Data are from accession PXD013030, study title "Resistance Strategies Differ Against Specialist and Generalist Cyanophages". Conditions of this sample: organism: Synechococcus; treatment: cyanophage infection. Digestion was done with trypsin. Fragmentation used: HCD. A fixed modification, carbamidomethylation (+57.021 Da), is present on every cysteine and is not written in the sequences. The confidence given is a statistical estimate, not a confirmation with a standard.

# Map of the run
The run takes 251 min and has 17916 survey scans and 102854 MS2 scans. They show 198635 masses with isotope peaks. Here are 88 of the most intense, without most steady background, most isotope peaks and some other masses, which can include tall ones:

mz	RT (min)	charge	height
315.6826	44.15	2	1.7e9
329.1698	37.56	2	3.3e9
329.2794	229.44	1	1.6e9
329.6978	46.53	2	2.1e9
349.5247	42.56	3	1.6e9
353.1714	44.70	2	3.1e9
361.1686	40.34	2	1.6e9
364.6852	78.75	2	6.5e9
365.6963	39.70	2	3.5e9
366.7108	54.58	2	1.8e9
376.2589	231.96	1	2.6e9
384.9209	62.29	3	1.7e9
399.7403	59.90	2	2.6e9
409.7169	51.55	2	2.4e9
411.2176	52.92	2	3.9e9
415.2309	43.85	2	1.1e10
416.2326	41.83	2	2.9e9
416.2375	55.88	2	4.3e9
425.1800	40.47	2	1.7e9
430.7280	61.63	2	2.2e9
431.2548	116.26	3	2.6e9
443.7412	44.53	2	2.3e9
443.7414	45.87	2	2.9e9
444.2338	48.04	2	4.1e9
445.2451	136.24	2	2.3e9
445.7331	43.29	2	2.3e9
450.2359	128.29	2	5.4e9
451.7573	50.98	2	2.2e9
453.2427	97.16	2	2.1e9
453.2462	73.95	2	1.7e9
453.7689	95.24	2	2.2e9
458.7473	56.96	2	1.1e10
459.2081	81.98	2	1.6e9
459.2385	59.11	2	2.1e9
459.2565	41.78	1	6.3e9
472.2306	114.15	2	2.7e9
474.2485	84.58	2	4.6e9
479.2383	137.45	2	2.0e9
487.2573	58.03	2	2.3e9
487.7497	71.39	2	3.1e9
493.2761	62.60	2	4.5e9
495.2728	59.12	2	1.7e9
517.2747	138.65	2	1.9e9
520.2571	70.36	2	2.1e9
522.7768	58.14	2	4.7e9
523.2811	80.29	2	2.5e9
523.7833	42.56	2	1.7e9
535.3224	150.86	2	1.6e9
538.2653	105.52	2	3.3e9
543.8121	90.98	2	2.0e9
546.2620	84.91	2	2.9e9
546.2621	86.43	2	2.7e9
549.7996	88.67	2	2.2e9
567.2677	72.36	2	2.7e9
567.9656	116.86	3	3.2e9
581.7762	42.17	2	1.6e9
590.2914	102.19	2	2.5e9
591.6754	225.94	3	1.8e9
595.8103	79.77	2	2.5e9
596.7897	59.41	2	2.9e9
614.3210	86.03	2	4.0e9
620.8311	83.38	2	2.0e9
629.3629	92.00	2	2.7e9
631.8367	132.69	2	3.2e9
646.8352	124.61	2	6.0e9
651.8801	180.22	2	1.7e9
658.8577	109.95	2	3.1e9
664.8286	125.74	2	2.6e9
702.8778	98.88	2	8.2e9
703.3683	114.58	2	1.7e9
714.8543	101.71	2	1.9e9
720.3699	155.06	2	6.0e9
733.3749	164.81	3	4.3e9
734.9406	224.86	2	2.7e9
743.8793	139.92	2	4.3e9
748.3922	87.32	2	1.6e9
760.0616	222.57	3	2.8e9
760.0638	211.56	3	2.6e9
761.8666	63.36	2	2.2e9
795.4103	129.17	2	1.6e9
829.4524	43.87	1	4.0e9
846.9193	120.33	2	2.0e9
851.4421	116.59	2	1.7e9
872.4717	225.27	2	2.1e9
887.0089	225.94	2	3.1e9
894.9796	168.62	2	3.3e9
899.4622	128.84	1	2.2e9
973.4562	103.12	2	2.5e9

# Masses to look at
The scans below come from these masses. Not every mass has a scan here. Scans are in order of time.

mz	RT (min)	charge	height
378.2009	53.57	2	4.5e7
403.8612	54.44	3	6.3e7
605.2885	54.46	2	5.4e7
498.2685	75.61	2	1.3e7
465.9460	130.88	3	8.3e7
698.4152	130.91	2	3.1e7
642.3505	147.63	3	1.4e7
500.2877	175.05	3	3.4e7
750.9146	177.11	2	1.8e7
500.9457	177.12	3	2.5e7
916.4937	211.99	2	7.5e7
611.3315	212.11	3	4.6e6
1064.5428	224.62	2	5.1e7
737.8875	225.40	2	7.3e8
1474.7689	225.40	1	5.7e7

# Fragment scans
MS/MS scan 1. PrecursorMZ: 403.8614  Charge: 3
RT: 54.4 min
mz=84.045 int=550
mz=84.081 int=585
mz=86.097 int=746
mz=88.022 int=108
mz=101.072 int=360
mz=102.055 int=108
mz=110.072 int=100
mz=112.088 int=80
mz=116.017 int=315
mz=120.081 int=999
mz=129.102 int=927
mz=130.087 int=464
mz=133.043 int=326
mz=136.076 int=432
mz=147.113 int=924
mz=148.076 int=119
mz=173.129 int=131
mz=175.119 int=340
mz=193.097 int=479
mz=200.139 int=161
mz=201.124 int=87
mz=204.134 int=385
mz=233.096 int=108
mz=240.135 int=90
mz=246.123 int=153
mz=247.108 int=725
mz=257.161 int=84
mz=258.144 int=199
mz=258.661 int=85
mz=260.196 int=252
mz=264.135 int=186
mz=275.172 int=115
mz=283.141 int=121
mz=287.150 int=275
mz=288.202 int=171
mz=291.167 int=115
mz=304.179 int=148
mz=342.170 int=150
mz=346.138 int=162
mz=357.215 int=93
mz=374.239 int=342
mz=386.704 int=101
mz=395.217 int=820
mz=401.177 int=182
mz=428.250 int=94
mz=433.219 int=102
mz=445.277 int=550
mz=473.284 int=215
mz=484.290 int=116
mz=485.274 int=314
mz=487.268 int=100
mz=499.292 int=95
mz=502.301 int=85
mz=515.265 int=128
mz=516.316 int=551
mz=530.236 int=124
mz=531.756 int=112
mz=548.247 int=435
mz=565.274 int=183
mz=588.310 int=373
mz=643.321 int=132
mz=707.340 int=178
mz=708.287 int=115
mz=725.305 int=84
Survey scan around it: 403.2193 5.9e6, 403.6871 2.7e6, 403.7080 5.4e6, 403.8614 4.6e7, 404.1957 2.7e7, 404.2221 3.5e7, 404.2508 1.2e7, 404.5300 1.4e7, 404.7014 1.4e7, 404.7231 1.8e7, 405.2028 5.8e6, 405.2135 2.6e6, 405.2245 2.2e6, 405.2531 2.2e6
Interpreted peaks: [(147.113, "y1 +K"), (260.196, "y2 +L"), (374.239, "y3 +N"), (502.301, "y4 +Q"), (531.756, "y8^2+"), (304.179, "b2 +FR"), (433.219, "b3 +E"), (548.247, "b4 +D"), (708.287, "b5 +C"), (129.102, "y1-18"), (130.087, "y1-17"), (357.215, "y3-17"), (484.290, "y4-18"), (485.274, "y4-17"), (287.150, "b2-17"), (530.236, "b4-18"), (401.177, "internal-RED"), (84.045, "imm. E-18"), (84.081, "imm. K-17"), (86.097, "imm. L/I"), (101.072, "imm. Q"), (102.055, "imm. E"), (112.088, "imm. R-17"), (120.081, "imm. F"), (133.043, "imm. C(cam)")]
Candidates:
* FREDCQNLK (prob. 99%)

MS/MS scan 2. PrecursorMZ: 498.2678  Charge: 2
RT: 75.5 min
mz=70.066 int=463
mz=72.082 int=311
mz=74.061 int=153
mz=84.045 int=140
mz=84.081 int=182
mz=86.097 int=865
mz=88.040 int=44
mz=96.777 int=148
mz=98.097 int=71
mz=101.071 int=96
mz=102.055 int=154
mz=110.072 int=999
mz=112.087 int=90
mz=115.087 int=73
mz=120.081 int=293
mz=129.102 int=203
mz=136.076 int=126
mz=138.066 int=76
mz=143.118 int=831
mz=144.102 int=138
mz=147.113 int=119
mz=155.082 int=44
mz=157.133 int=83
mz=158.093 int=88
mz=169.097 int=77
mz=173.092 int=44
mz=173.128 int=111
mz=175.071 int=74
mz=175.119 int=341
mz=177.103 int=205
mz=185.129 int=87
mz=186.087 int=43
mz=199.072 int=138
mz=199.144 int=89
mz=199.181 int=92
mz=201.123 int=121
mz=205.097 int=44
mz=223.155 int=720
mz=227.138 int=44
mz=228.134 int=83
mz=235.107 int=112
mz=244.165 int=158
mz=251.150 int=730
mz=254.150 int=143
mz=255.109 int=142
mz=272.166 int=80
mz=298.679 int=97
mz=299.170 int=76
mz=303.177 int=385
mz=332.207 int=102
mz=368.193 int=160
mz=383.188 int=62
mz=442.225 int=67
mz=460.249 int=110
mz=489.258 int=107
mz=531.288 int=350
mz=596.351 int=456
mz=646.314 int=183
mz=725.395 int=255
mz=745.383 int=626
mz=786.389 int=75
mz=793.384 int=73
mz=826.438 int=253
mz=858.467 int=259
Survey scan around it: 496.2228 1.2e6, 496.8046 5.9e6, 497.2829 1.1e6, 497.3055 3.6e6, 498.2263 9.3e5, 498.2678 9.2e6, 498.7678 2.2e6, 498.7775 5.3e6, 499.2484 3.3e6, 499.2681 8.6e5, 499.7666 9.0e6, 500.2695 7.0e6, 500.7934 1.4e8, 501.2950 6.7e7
Interpreted peaks: [(175.119, "y1 +R"), (303.177, "y3 +GA"), (531.288, "y5 +LD"), (646.314, "y6 +D"), (745.383, "y7 +V"), (858.467, "y8 +L"), (251.150, "b2 +HL"), (158.093, "y1-17"), (332.207, "b3-18"), (223.155, "a2"), (489.258, "p-18^2+"), (72.082, "imm. V"), (86.097, "imm. L/I"), (88.040, "imm. D"), (110.072, "imm. H"), (112.087, "imm. R-17")]
Candidates:
* HLVDLDGAR (prob. 99%)

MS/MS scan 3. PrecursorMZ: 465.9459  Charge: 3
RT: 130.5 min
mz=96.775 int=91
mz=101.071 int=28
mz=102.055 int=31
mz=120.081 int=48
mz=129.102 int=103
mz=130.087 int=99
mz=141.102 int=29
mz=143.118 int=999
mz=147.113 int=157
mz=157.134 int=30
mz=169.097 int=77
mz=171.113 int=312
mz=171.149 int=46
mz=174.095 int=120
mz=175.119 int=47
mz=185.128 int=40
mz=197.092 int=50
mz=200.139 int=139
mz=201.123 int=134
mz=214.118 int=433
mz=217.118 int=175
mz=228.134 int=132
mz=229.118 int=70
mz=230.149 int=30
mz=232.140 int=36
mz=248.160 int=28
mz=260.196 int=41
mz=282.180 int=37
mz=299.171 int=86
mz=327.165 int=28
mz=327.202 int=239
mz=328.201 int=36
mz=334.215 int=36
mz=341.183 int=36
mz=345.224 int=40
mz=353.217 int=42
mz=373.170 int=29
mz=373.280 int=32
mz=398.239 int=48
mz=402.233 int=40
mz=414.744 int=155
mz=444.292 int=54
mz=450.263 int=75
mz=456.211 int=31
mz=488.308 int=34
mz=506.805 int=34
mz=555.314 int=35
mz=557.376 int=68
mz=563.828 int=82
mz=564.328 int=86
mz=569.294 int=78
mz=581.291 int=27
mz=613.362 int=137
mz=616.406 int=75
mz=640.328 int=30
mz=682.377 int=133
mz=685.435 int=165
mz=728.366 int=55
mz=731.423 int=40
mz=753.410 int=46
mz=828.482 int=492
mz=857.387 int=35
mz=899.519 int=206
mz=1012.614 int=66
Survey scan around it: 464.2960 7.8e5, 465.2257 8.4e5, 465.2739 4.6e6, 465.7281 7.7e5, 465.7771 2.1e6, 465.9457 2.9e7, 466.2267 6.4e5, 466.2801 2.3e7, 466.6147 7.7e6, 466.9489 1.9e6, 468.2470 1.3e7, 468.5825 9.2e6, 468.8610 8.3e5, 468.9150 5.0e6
Interpreted peaks: [(147.113, "y1 +K"), (260.196, "y2 +L"), (373.280, "y3 +L"), (488.308, "y4 +D"), (616.406, "y5 +K"), (731.423, "y6 +D"), (828.482, "y7 +P"), (414.744, "y7^2+"), (899.519, "y8 +A"), (450.263, "y8^2+"), (506.805, "y9^2+ +L"), (563.828, "y10^2+ +N"), (613.362, "y11^2+ +V"), (171.113, "b2 +AV"), (129.102, "y1-18"), (130.087, "y1-17"), (555.314, "y10-17^2+"), (143.118, "a2"), (141.102, "internal-AP-28"), (157.134, "internal-LA-28"), (169.097, "internal-AP"), (185.128, "internal-LA"), (200.139, "internal-NL-28"), (201.123, "internal-DL-28"), (214.118, "internal-VN"), (228.134, "internal-NL"), (229.118, "internal-DL"), (282.180, "internal-LAP"), (299.171, "internal-NLA"), (327.202, "internal-VNL"), (341.183, "internal-PDK"), (398.239, "internal-VNLA"), (456.211, "internal-PDKD"), (569.294, "internal-PDKDL"), (682.377, "internal-PDKDLL"), (564.328, "y10^2+ M+1")]
Candidates:
* AVVNLAPDKDLLK (prob. 99%)

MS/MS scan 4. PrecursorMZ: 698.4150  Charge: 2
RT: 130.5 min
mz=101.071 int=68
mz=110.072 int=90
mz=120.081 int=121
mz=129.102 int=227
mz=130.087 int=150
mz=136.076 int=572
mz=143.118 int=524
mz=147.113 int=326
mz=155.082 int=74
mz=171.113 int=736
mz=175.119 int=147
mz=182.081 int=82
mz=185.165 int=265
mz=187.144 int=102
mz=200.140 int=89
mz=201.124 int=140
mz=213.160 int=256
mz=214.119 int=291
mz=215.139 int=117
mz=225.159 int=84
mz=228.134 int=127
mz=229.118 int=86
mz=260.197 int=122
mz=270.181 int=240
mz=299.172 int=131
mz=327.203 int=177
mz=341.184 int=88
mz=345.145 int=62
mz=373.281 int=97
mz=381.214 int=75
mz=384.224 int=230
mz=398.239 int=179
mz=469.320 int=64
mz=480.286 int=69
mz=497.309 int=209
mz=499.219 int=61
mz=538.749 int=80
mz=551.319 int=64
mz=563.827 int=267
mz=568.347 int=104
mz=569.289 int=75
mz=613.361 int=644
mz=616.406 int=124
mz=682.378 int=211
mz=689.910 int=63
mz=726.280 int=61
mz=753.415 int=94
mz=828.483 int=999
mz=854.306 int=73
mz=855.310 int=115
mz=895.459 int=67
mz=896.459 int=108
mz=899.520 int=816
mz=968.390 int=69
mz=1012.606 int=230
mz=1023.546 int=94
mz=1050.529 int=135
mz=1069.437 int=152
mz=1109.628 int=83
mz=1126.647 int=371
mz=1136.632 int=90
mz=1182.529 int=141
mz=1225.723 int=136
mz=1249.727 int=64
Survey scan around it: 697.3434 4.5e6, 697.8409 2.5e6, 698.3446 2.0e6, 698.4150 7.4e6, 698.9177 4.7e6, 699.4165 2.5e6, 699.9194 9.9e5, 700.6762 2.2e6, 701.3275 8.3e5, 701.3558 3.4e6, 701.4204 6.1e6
The same neutral mass as scan 3, at another charge and at about the same time. The peaks in common include scan 3's y1, y2, y3, y5, y7, y8, y10^2+ and y11^2+.
Interpreted peaks: [(147.113, "y1 +K"), (260.197, "y2 +L"), (373.281, "y3 +L"), (616.406, "y5 +KD"), (828.483, "y7 +PD"), (899.520, "y8 +A"), (1012.606, "y9 +L"), (1126.647, "y10 +N"), (563.827, "y10^2+"), (1225.723, "y11 +V"), (613.361, "y11^2+"), (171.113, "b2 +AV"), (270.181, "b3 +V"), (384.224, "b4 +N"), (497.309, "b5 +L"), (568.347, "b6 +A"), (1023.546, "b10"), (1136.632, "b11 +L"), (1249.727, "b12 +L"), (129.102, "y1-18"), (130.087, "y1-17"), (1109.628, "y10-17"), (480.286, "b5-17"), (551.319, "b6-17"), (143.118, "a2"), (200.140, "internal-NL-28"), (201.124, "internal-DL-28"), (214.119, "internal-VN"), (228.134, "internal-NL"), (229.118, "internal-DL"), (299.172, "internal-NLA"), (327.203, "internal-VNL"), (341.184, "internal-PDK"), (398.239, "internal-VNLA"), (682.378, "internal-PDKDLL")]
Candidates:
* AVVNLAPDKDLLK (prob. 99%)

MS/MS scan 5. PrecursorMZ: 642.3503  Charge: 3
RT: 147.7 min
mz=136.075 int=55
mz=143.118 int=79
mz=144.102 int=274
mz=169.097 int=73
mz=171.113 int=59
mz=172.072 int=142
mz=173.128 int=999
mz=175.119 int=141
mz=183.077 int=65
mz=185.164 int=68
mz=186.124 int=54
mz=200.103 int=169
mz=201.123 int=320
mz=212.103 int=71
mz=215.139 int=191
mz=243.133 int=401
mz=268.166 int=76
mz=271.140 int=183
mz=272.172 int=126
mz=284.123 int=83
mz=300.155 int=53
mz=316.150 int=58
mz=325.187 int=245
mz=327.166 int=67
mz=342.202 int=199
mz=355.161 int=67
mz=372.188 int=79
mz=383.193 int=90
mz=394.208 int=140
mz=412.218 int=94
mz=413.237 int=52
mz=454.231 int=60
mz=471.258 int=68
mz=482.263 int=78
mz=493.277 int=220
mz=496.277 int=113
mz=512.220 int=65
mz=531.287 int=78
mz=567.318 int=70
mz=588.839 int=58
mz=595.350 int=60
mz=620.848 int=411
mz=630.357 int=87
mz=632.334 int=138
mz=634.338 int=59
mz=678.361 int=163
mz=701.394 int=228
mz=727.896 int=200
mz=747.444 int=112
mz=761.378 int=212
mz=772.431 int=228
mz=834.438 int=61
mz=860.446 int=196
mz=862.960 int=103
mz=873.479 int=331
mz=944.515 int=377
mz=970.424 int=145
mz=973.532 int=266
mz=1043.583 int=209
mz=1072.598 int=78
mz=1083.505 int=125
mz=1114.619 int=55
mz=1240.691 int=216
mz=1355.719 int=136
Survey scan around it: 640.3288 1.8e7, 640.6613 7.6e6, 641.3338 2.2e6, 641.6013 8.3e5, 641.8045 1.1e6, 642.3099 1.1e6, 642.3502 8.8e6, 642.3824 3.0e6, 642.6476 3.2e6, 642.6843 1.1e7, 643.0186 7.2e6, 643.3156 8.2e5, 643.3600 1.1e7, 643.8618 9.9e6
Interpreted peaks: [(632.334, "y6"), (860.446, "y8 +ID"), (973.532, "y9 +I"), (1072.598, "y10 +V"), (1240.691, "y12 +PA"), (620.848, "y12^2+"), (1355.719, "y13 +D"), (678.361, "y13^2+"), (727.896, "y14^2+ +V"), (862.960, "y17^2+ +GNV"), (201.123, "b2 +SL"), (372.188, "b4 +GN"), (471.258, "b5 +V"), (355.161, "b4-17"), (454.231, "b5-17"), (173.128, "a2"), (268.166, "internal-PAV"), (271.140, "internal-GNV"), (284.123, "internal-DPA"), (342.202, "internal-IID"), (383.193, "internal-VDPA")]
Candidates:
* SLGNVVDPAVIIDGGKN(deam)QK (prob. 50%)
* SLGNVVDPAVIIDGGKNQ(deam)K (prob. 45%)
The fragments leave the site open.

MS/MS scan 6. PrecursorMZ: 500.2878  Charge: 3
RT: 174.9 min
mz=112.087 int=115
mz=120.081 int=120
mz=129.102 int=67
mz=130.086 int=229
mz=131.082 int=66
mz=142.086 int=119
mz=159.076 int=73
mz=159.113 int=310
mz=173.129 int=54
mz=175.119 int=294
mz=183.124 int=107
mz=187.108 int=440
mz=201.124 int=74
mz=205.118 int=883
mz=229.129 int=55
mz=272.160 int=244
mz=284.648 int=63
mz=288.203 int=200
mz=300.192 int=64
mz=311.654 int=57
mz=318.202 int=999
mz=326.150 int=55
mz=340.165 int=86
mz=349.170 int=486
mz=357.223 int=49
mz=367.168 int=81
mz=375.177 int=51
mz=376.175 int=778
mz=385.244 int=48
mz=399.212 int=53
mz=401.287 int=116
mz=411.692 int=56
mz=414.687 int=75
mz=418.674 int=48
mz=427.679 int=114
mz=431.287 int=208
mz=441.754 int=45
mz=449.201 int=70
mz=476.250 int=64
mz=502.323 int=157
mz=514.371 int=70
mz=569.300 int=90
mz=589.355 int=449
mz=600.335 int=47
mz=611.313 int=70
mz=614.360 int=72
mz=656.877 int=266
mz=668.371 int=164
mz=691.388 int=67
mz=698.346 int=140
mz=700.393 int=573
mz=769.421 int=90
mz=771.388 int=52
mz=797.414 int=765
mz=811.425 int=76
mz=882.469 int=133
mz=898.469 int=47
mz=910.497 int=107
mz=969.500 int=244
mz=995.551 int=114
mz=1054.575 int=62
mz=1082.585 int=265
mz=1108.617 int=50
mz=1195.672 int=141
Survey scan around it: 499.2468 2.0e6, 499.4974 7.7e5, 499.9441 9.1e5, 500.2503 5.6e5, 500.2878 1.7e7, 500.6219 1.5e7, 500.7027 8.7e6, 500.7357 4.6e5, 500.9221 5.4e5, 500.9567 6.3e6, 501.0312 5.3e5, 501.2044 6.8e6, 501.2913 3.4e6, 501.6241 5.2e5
Interpreted peaks: -
Candidates: not identified

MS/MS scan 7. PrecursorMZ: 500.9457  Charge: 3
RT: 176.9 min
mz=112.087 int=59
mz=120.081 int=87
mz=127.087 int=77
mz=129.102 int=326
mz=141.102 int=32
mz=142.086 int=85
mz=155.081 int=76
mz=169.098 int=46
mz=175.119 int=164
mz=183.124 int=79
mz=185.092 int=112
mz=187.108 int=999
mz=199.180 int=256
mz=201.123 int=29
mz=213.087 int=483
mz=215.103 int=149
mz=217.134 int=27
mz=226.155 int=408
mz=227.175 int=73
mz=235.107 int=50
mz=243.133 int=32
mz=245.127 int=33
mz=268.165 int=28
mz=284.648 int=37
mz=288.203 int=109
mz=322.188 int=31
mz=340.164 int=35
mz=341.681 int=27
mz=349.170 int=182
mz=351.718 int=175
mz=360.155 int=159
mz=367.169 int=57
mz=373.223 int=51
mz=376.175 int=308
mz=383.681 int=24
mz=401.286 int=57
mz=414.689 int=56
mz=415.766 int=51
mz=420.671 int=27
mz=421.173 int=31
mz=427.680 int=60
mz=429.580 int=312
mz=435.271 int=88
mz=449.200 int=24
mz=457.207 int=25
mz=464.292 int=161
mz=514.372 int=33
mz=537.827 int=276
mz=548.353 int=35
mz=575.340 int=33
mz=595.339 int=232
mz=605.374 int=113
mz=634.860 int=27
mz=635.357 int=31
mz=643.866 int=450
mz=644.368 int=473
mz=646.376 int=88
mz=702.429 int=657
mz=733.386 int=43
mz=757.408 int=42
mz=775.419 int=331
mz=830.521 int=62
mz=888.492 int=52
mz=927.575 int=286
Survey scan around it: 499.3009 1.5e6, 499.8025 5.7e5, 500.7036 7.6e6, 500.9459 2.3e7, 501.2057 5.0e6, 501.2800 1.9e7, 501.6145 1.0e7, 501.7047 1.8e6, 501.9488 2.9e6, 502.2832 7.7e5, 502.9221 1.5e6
Interpreted peaks: [(175.119, "y1 +R"), (322.188, "y2 +F"), (435.271, "y3 +L"), (548.353, "y4 +I"), (605.374, "y5 +G"), (702.429, "y6 +P"), (351.718, "y6^2+"), (830.521, "y7 +K"), (415.766, "y7^2+"), (927.575, "y8 +P"), (464.292, "y8^2+"), (537.827, "y9^2+ +F"), (595.339, "y10^2+ +D"), (643.866, "y11^2+ +P"), (429.580, "y11^3+"), (215.103, "b2 +DV"), (634.860, "y11-18^2+"), (635.357, "y11-17^2+"), (187.108, "a2"), (127.087, "internal-PG-28"), (155.081, "internal-PG"), (185.092, "internal-PD-28"), (199.180, "internal-IL-28"), (213.087, "internal-PD"), (217.134, "internal-FP-28"), (226.155, "internal-PK"), (227.175, "internal-IL"), (245.127, "internal-FP"), (268.165, "internal-PGI"), (360.155, "internal-PDF"), (373.223, "internal-FPK"), (457.207, "internal-PDFP"), (112.087, "imm. R-17"), (120.081, "imm. F"), (644.368, "y11^2+ M+1")]
Candidates:
* DVPDFPKPGILFR (prob. 99%)

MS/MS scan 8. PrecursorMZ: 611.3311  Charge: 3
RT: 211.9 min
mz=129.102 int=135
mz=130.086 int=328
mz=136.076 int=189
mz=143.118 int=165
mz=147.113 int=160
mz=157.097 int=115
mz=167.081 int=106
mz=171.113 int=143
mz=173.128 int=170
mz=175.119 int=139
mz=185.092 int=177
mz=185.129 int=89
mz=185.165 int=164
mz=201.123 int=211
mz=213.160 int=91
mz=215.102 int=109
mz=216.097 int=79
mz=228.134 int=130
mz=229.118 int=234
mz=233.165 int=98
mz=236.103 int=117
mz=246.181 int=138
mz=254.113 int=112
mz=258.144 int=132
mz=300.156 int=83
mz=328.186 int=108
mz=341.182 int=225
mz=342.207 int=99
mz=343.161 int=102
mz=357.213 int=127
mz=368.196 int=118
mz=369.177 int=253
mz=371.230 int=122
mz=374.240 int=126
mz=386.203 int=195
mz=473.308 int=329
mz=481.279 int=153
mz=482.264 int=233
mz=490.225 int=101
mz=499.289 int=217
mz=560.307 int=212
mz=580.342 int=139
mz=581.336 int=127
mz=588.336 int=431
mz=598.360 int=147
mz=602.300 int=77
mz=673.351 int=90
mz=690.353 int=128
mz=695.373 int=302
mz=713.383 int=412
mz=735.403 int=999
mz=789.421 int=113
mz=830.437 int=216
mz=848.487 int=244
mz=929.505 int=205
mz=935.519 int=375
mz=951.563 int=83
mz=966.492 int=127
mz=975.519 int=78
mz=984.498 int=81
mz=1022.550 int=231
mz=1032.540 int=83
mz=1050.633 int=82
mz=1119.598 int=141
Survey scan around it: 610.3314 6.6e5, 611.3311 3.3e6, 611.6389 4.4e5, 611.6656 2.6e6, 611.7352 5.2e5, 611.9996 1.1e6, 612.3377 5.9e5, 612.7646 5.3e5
Interpreted peaks: [(147.113, "y1 +K"), (246.181, "y2 +V"), (374.240, "y3 +Q"), (473.308, "y4 +V"), (588.336, "y5 +D"), (735.403, "y6 +F"), (848.487, "y7 +L"), (935.519, "y8 +S"), (1022.550, "y9 +S"), (1119.598, "y10 +P"), (560.307, "y10^2+"), (386.203, "b4"), (499.289, "b5 +L"), (598.360, "b6 +V"), (713.383, "b7 +D"), (984.498, "b10 +PSS"), (129.102, "y1-18"), (130.086, "y1-17"), (357.213, "y3-17"), (368.196, "b4-18"), (369.177, "b4-17"), (481.279, "b5-18"), (482.264, "b5-17"), (580.342, "b6-18"), (695.373, "b7-18"), (966.492, "b10-18"), (157.097, "internal-GV"), (167.081, "internal-PS-18"), (173.128, "internal-SL-28"), (185.092, "internal-PS"), (185.165, "internal-VL-28"), (201.123, "internal-SL"), (213.160, "internal-VL"), (215.102, "internal-VD"), (228.134, "internal-VQ"), (258.144, "internal-TGV"), (328.186, "internal-LVD"), (343.161, "internal-DVQ"), (371.230, "internal-TGVL")]
Candidates:
* QTGVLVDPSSLFDVQVK (prob. 99%)

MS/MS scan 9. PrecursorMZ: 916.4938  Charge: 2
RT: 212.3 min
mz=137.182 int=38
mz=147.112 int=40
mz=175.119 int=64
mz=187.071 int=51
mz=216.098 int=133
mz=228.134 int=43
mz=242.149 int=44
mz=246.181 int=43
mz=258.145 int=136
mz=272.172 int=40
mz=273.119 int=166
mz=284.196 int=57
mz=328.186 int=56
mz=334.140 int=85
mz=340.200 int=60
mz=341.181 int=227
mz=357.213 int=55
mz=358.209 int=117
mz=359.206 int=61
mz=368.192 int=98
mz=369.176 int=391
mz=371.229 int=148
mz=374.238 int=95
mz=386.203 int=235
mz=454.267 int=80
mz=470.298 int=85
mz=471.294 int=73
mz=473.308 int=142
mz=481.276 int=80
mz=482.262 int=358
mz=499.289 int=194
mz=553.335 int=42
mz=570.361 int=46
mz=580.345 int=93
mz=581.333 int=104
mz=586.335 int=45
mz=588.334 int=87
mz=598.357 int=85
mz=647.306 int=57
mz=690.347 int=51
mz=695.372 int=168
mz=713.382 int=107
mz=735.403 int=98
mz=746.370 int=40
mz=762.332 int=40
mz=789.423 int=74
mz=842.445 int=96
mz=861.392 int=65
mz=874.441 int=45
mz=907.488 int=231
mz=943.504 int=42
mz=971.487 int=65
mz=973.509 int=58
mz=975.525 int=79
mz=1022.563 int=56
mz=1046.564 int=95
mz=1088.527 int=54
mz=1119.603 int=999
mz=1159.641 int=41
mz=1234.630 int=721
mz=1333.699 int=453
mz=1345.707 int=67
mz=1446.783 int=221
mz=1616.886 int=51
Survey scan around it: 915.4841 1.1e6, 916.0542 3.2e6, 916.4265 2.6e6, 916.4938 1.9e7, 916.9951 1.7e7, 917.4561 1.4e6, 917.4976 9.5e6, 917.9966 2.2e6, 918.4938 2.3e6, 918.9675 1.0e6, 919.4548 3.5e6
Same neutral mass as scan 8, at another charge and at about the same time. Shared peaks include that scan's b7, y1, y2, y3, y4, y5, y6 and y10.
Interpreted peaks: [(147.112, "y1 +K"), (246.181, "y2 +V"), (374.238, "y3 +Q"), (473.308, "y4 +V"), (588.334, "y5 +D"), (735.403, "y6 +F"), (1119.603, "y10"), (1234.630, "y11 +D"), (1333.699, "y12 +V"), (1446.783, "y13 +L"), (386.203, "b4"), (499.289, "b5 +L"), (598.357, "b6 +V"), (713.382, "b7 +D"), (357.213, "y3-17"), (368.192, "b4-18"), (369.176, "b4-17"), (481.276, "b5-18"), (482.262, "b5-17"), (580.345, "b6-18"), (581.333, "b6-17"), (695.372, "b7-18"), (358.209, "a4"), (471.294, "a5"), (570.361, "a6"), (907.488, "p-18^2+"), (228.134, "internal-VQ"), (258.145, "internal-TGV"), (328.186, "internal-LVD"), (371.229, "internal-TGVL"), (647.306, "internal-PSSLFD")]
Candidates:
* QTGVLVDPSSLFDVQVK (prob. 99%)

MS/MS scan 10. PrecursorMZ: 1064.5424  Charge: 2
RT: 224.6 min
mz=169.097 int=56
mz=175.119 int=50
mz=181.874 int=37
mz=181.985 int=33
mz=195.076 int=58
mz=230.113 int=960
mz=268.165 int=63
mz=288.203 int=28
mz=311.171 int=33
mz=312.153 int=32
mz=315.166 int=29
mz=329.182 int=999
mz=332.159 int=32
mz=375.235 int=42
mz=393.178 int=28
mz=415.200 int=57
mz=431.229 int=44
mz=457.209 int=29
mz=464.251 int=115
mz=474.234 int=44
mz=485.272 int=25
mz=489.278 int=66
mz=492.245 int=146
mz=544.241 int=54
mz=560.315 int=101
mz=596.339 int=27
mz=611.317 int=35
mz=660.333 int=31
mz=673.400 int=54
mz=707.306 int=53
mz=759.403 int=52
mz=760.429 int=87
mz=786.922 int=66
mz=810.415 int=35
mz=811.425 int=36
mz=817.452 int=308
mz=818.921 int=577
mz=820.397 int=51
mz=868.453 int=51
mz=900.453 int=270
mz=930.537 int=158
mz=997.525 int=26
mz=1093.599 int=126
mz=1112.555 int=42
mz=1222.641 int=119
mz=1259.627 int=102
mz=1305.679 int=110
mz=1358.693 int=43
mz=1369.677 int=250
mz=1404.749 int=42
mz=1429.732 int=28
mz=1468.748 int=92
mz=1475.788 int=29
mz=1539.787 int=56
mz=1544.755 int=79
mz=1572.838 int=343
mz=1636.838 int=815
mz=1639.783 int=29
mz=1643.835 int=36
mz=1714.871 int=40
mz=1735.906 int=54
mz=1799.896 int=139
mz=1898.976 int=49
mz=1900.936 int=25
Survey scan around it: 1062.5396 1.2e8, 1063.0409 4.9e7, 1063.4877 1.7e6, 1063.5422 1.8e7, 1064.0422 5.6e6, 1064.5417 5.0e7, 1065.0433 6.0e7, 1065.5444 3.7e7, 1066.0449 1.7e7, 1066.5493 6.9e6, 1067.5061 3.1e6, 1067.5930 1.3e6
Interpreted peaks: [(811.425, "y7"), (997.525, "y9 +SV"), (1112.555, "y10 +D"), (1259.627, "y11 +F"), (1358.693, "y12 +V"), (1429.732, "y13 +A"), (1544.755, "y14 +D"), (1643.835, "y15 +V"), (1714.871, "y16 +A"), (315.166, "b3 +LSN"), (485.272, "b5 +VA")]
Candidates:
* LSNVAVDAVFDSVSIAT(fo)TYK (prob. 15%)
* LSNVAVDAVFDSVSIATT(fo)YK (prob. 15%)
* LSNVAVDAVFDSVSIATTYK(fo) (prob. 5%)
The fragments leave the site open.

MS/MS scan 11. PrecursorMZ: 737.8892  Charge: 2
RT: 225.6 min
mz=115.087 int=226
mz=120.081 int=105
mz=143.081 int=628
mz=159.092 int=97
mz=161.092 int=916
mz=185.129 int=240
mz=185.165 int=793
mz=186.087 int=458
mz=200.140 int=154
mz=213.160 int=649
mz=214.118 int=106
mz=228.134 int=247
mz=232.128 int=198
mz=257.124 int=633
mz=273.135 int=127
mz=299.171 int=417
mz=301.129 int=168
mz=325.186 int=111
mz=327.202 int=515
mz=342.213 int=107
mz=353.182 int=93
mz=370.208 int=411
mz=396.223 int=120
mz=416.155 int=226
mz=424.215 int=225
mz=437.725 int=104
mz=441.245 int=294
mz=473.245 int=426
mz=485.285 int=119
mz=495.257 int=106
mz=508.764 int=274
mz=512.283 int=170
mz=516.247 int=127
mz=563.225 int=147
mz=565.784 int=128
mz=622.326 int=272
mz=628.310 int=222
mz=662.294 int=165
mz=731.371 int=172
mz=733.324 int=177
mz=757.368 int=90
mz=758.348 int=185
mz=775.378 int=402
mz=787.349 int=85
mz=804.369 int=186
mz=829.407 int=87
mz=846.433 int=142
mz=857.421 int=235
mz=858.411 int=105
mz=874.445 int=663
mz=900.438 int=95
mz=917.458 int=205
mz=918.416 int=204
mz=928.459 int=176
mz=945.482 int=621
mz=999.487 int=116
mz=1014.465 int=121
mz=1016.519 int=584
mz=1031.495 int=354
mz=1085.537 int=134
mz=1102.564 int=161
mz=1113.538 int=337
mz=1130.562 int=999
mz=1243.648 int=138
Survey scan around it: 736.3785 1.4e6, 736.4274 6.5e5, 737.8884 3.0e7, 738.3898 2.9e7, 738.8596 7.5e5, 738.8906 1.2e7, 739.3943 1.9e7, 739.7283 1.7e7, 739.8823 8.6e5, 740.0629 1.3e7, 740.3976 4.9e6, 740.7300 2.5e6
Interpreted peaks: [(161.092, "y2 +AA"), (232.128, "y3 +A"), (213.160, "b2 +LV"), (327.202, "b3 +N"), (628.310, "b5 +WD"), (775.378, "b6 +F"), (874.445, "b7 +V"), (945.482, "b8 +A"), (1016.519, "b9 +A"), (1130.562, "b10 +N"), (1243.648, "b11 +L"), (143.081, "y2-18"), (214.118, "y3-18"), (757.368, "b6-18"), (758.348, "b6-17"), (857.421, "b7-17"), (928.459, "b8-17"), (999.487, "b9-17"), (1113.538, "b10-17"), (185.165, "a2"), (1102.564, "a10"), (185.129, "internal-LA"), (186.087, "internal-AN"), (200.140, "internal-NL-28"), (228.134, "internal-NL"), (257.124, "internal-AAN"), (273.135, "internal-NW-28"), (299.171, "internal-ANL"), (301.129, "internal-NW"), (370.208, "internal-AANL"), (416.155, "internal-NWD"), (563.225, "internal-NWDF"), (120.081, "imm. F"), (159.092, "imm. W")]
Candidates:
* LVNWDFVAANLAAA (prob. 99%)

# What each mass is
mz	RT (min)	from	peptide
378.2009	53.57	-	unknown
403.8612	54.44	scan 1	FREDCQNLK
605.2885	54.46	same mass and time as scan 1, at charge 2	FREDCQNLK
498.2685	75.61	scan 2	HLVDLDGAR
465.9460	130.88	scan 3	AVVNLAPDKDLLK
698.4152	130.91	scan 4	AVVNLAPDKDLLK
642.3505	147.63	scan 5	SLGNVVDPAVIIDGGKN(deam)QK (site uncertain)
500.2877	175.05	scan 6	unknown
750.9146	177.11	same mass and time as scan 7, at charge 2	DVPDFPKPGILFR
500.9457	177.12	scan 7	DVPDFPKPGILFR
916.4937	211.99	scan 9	QTGVLVDPSSLFDVQVK
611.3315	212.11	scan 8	QTGVLVDPSSLFDVQVK
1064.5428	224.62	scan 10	LSNVAVDAVFDSVSIAT(fo)TYK (only a guess)
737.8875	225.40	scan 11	LVNWDFVAANLAAA
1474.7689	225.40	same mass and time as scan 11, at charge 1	LVNWDFVAANLAAA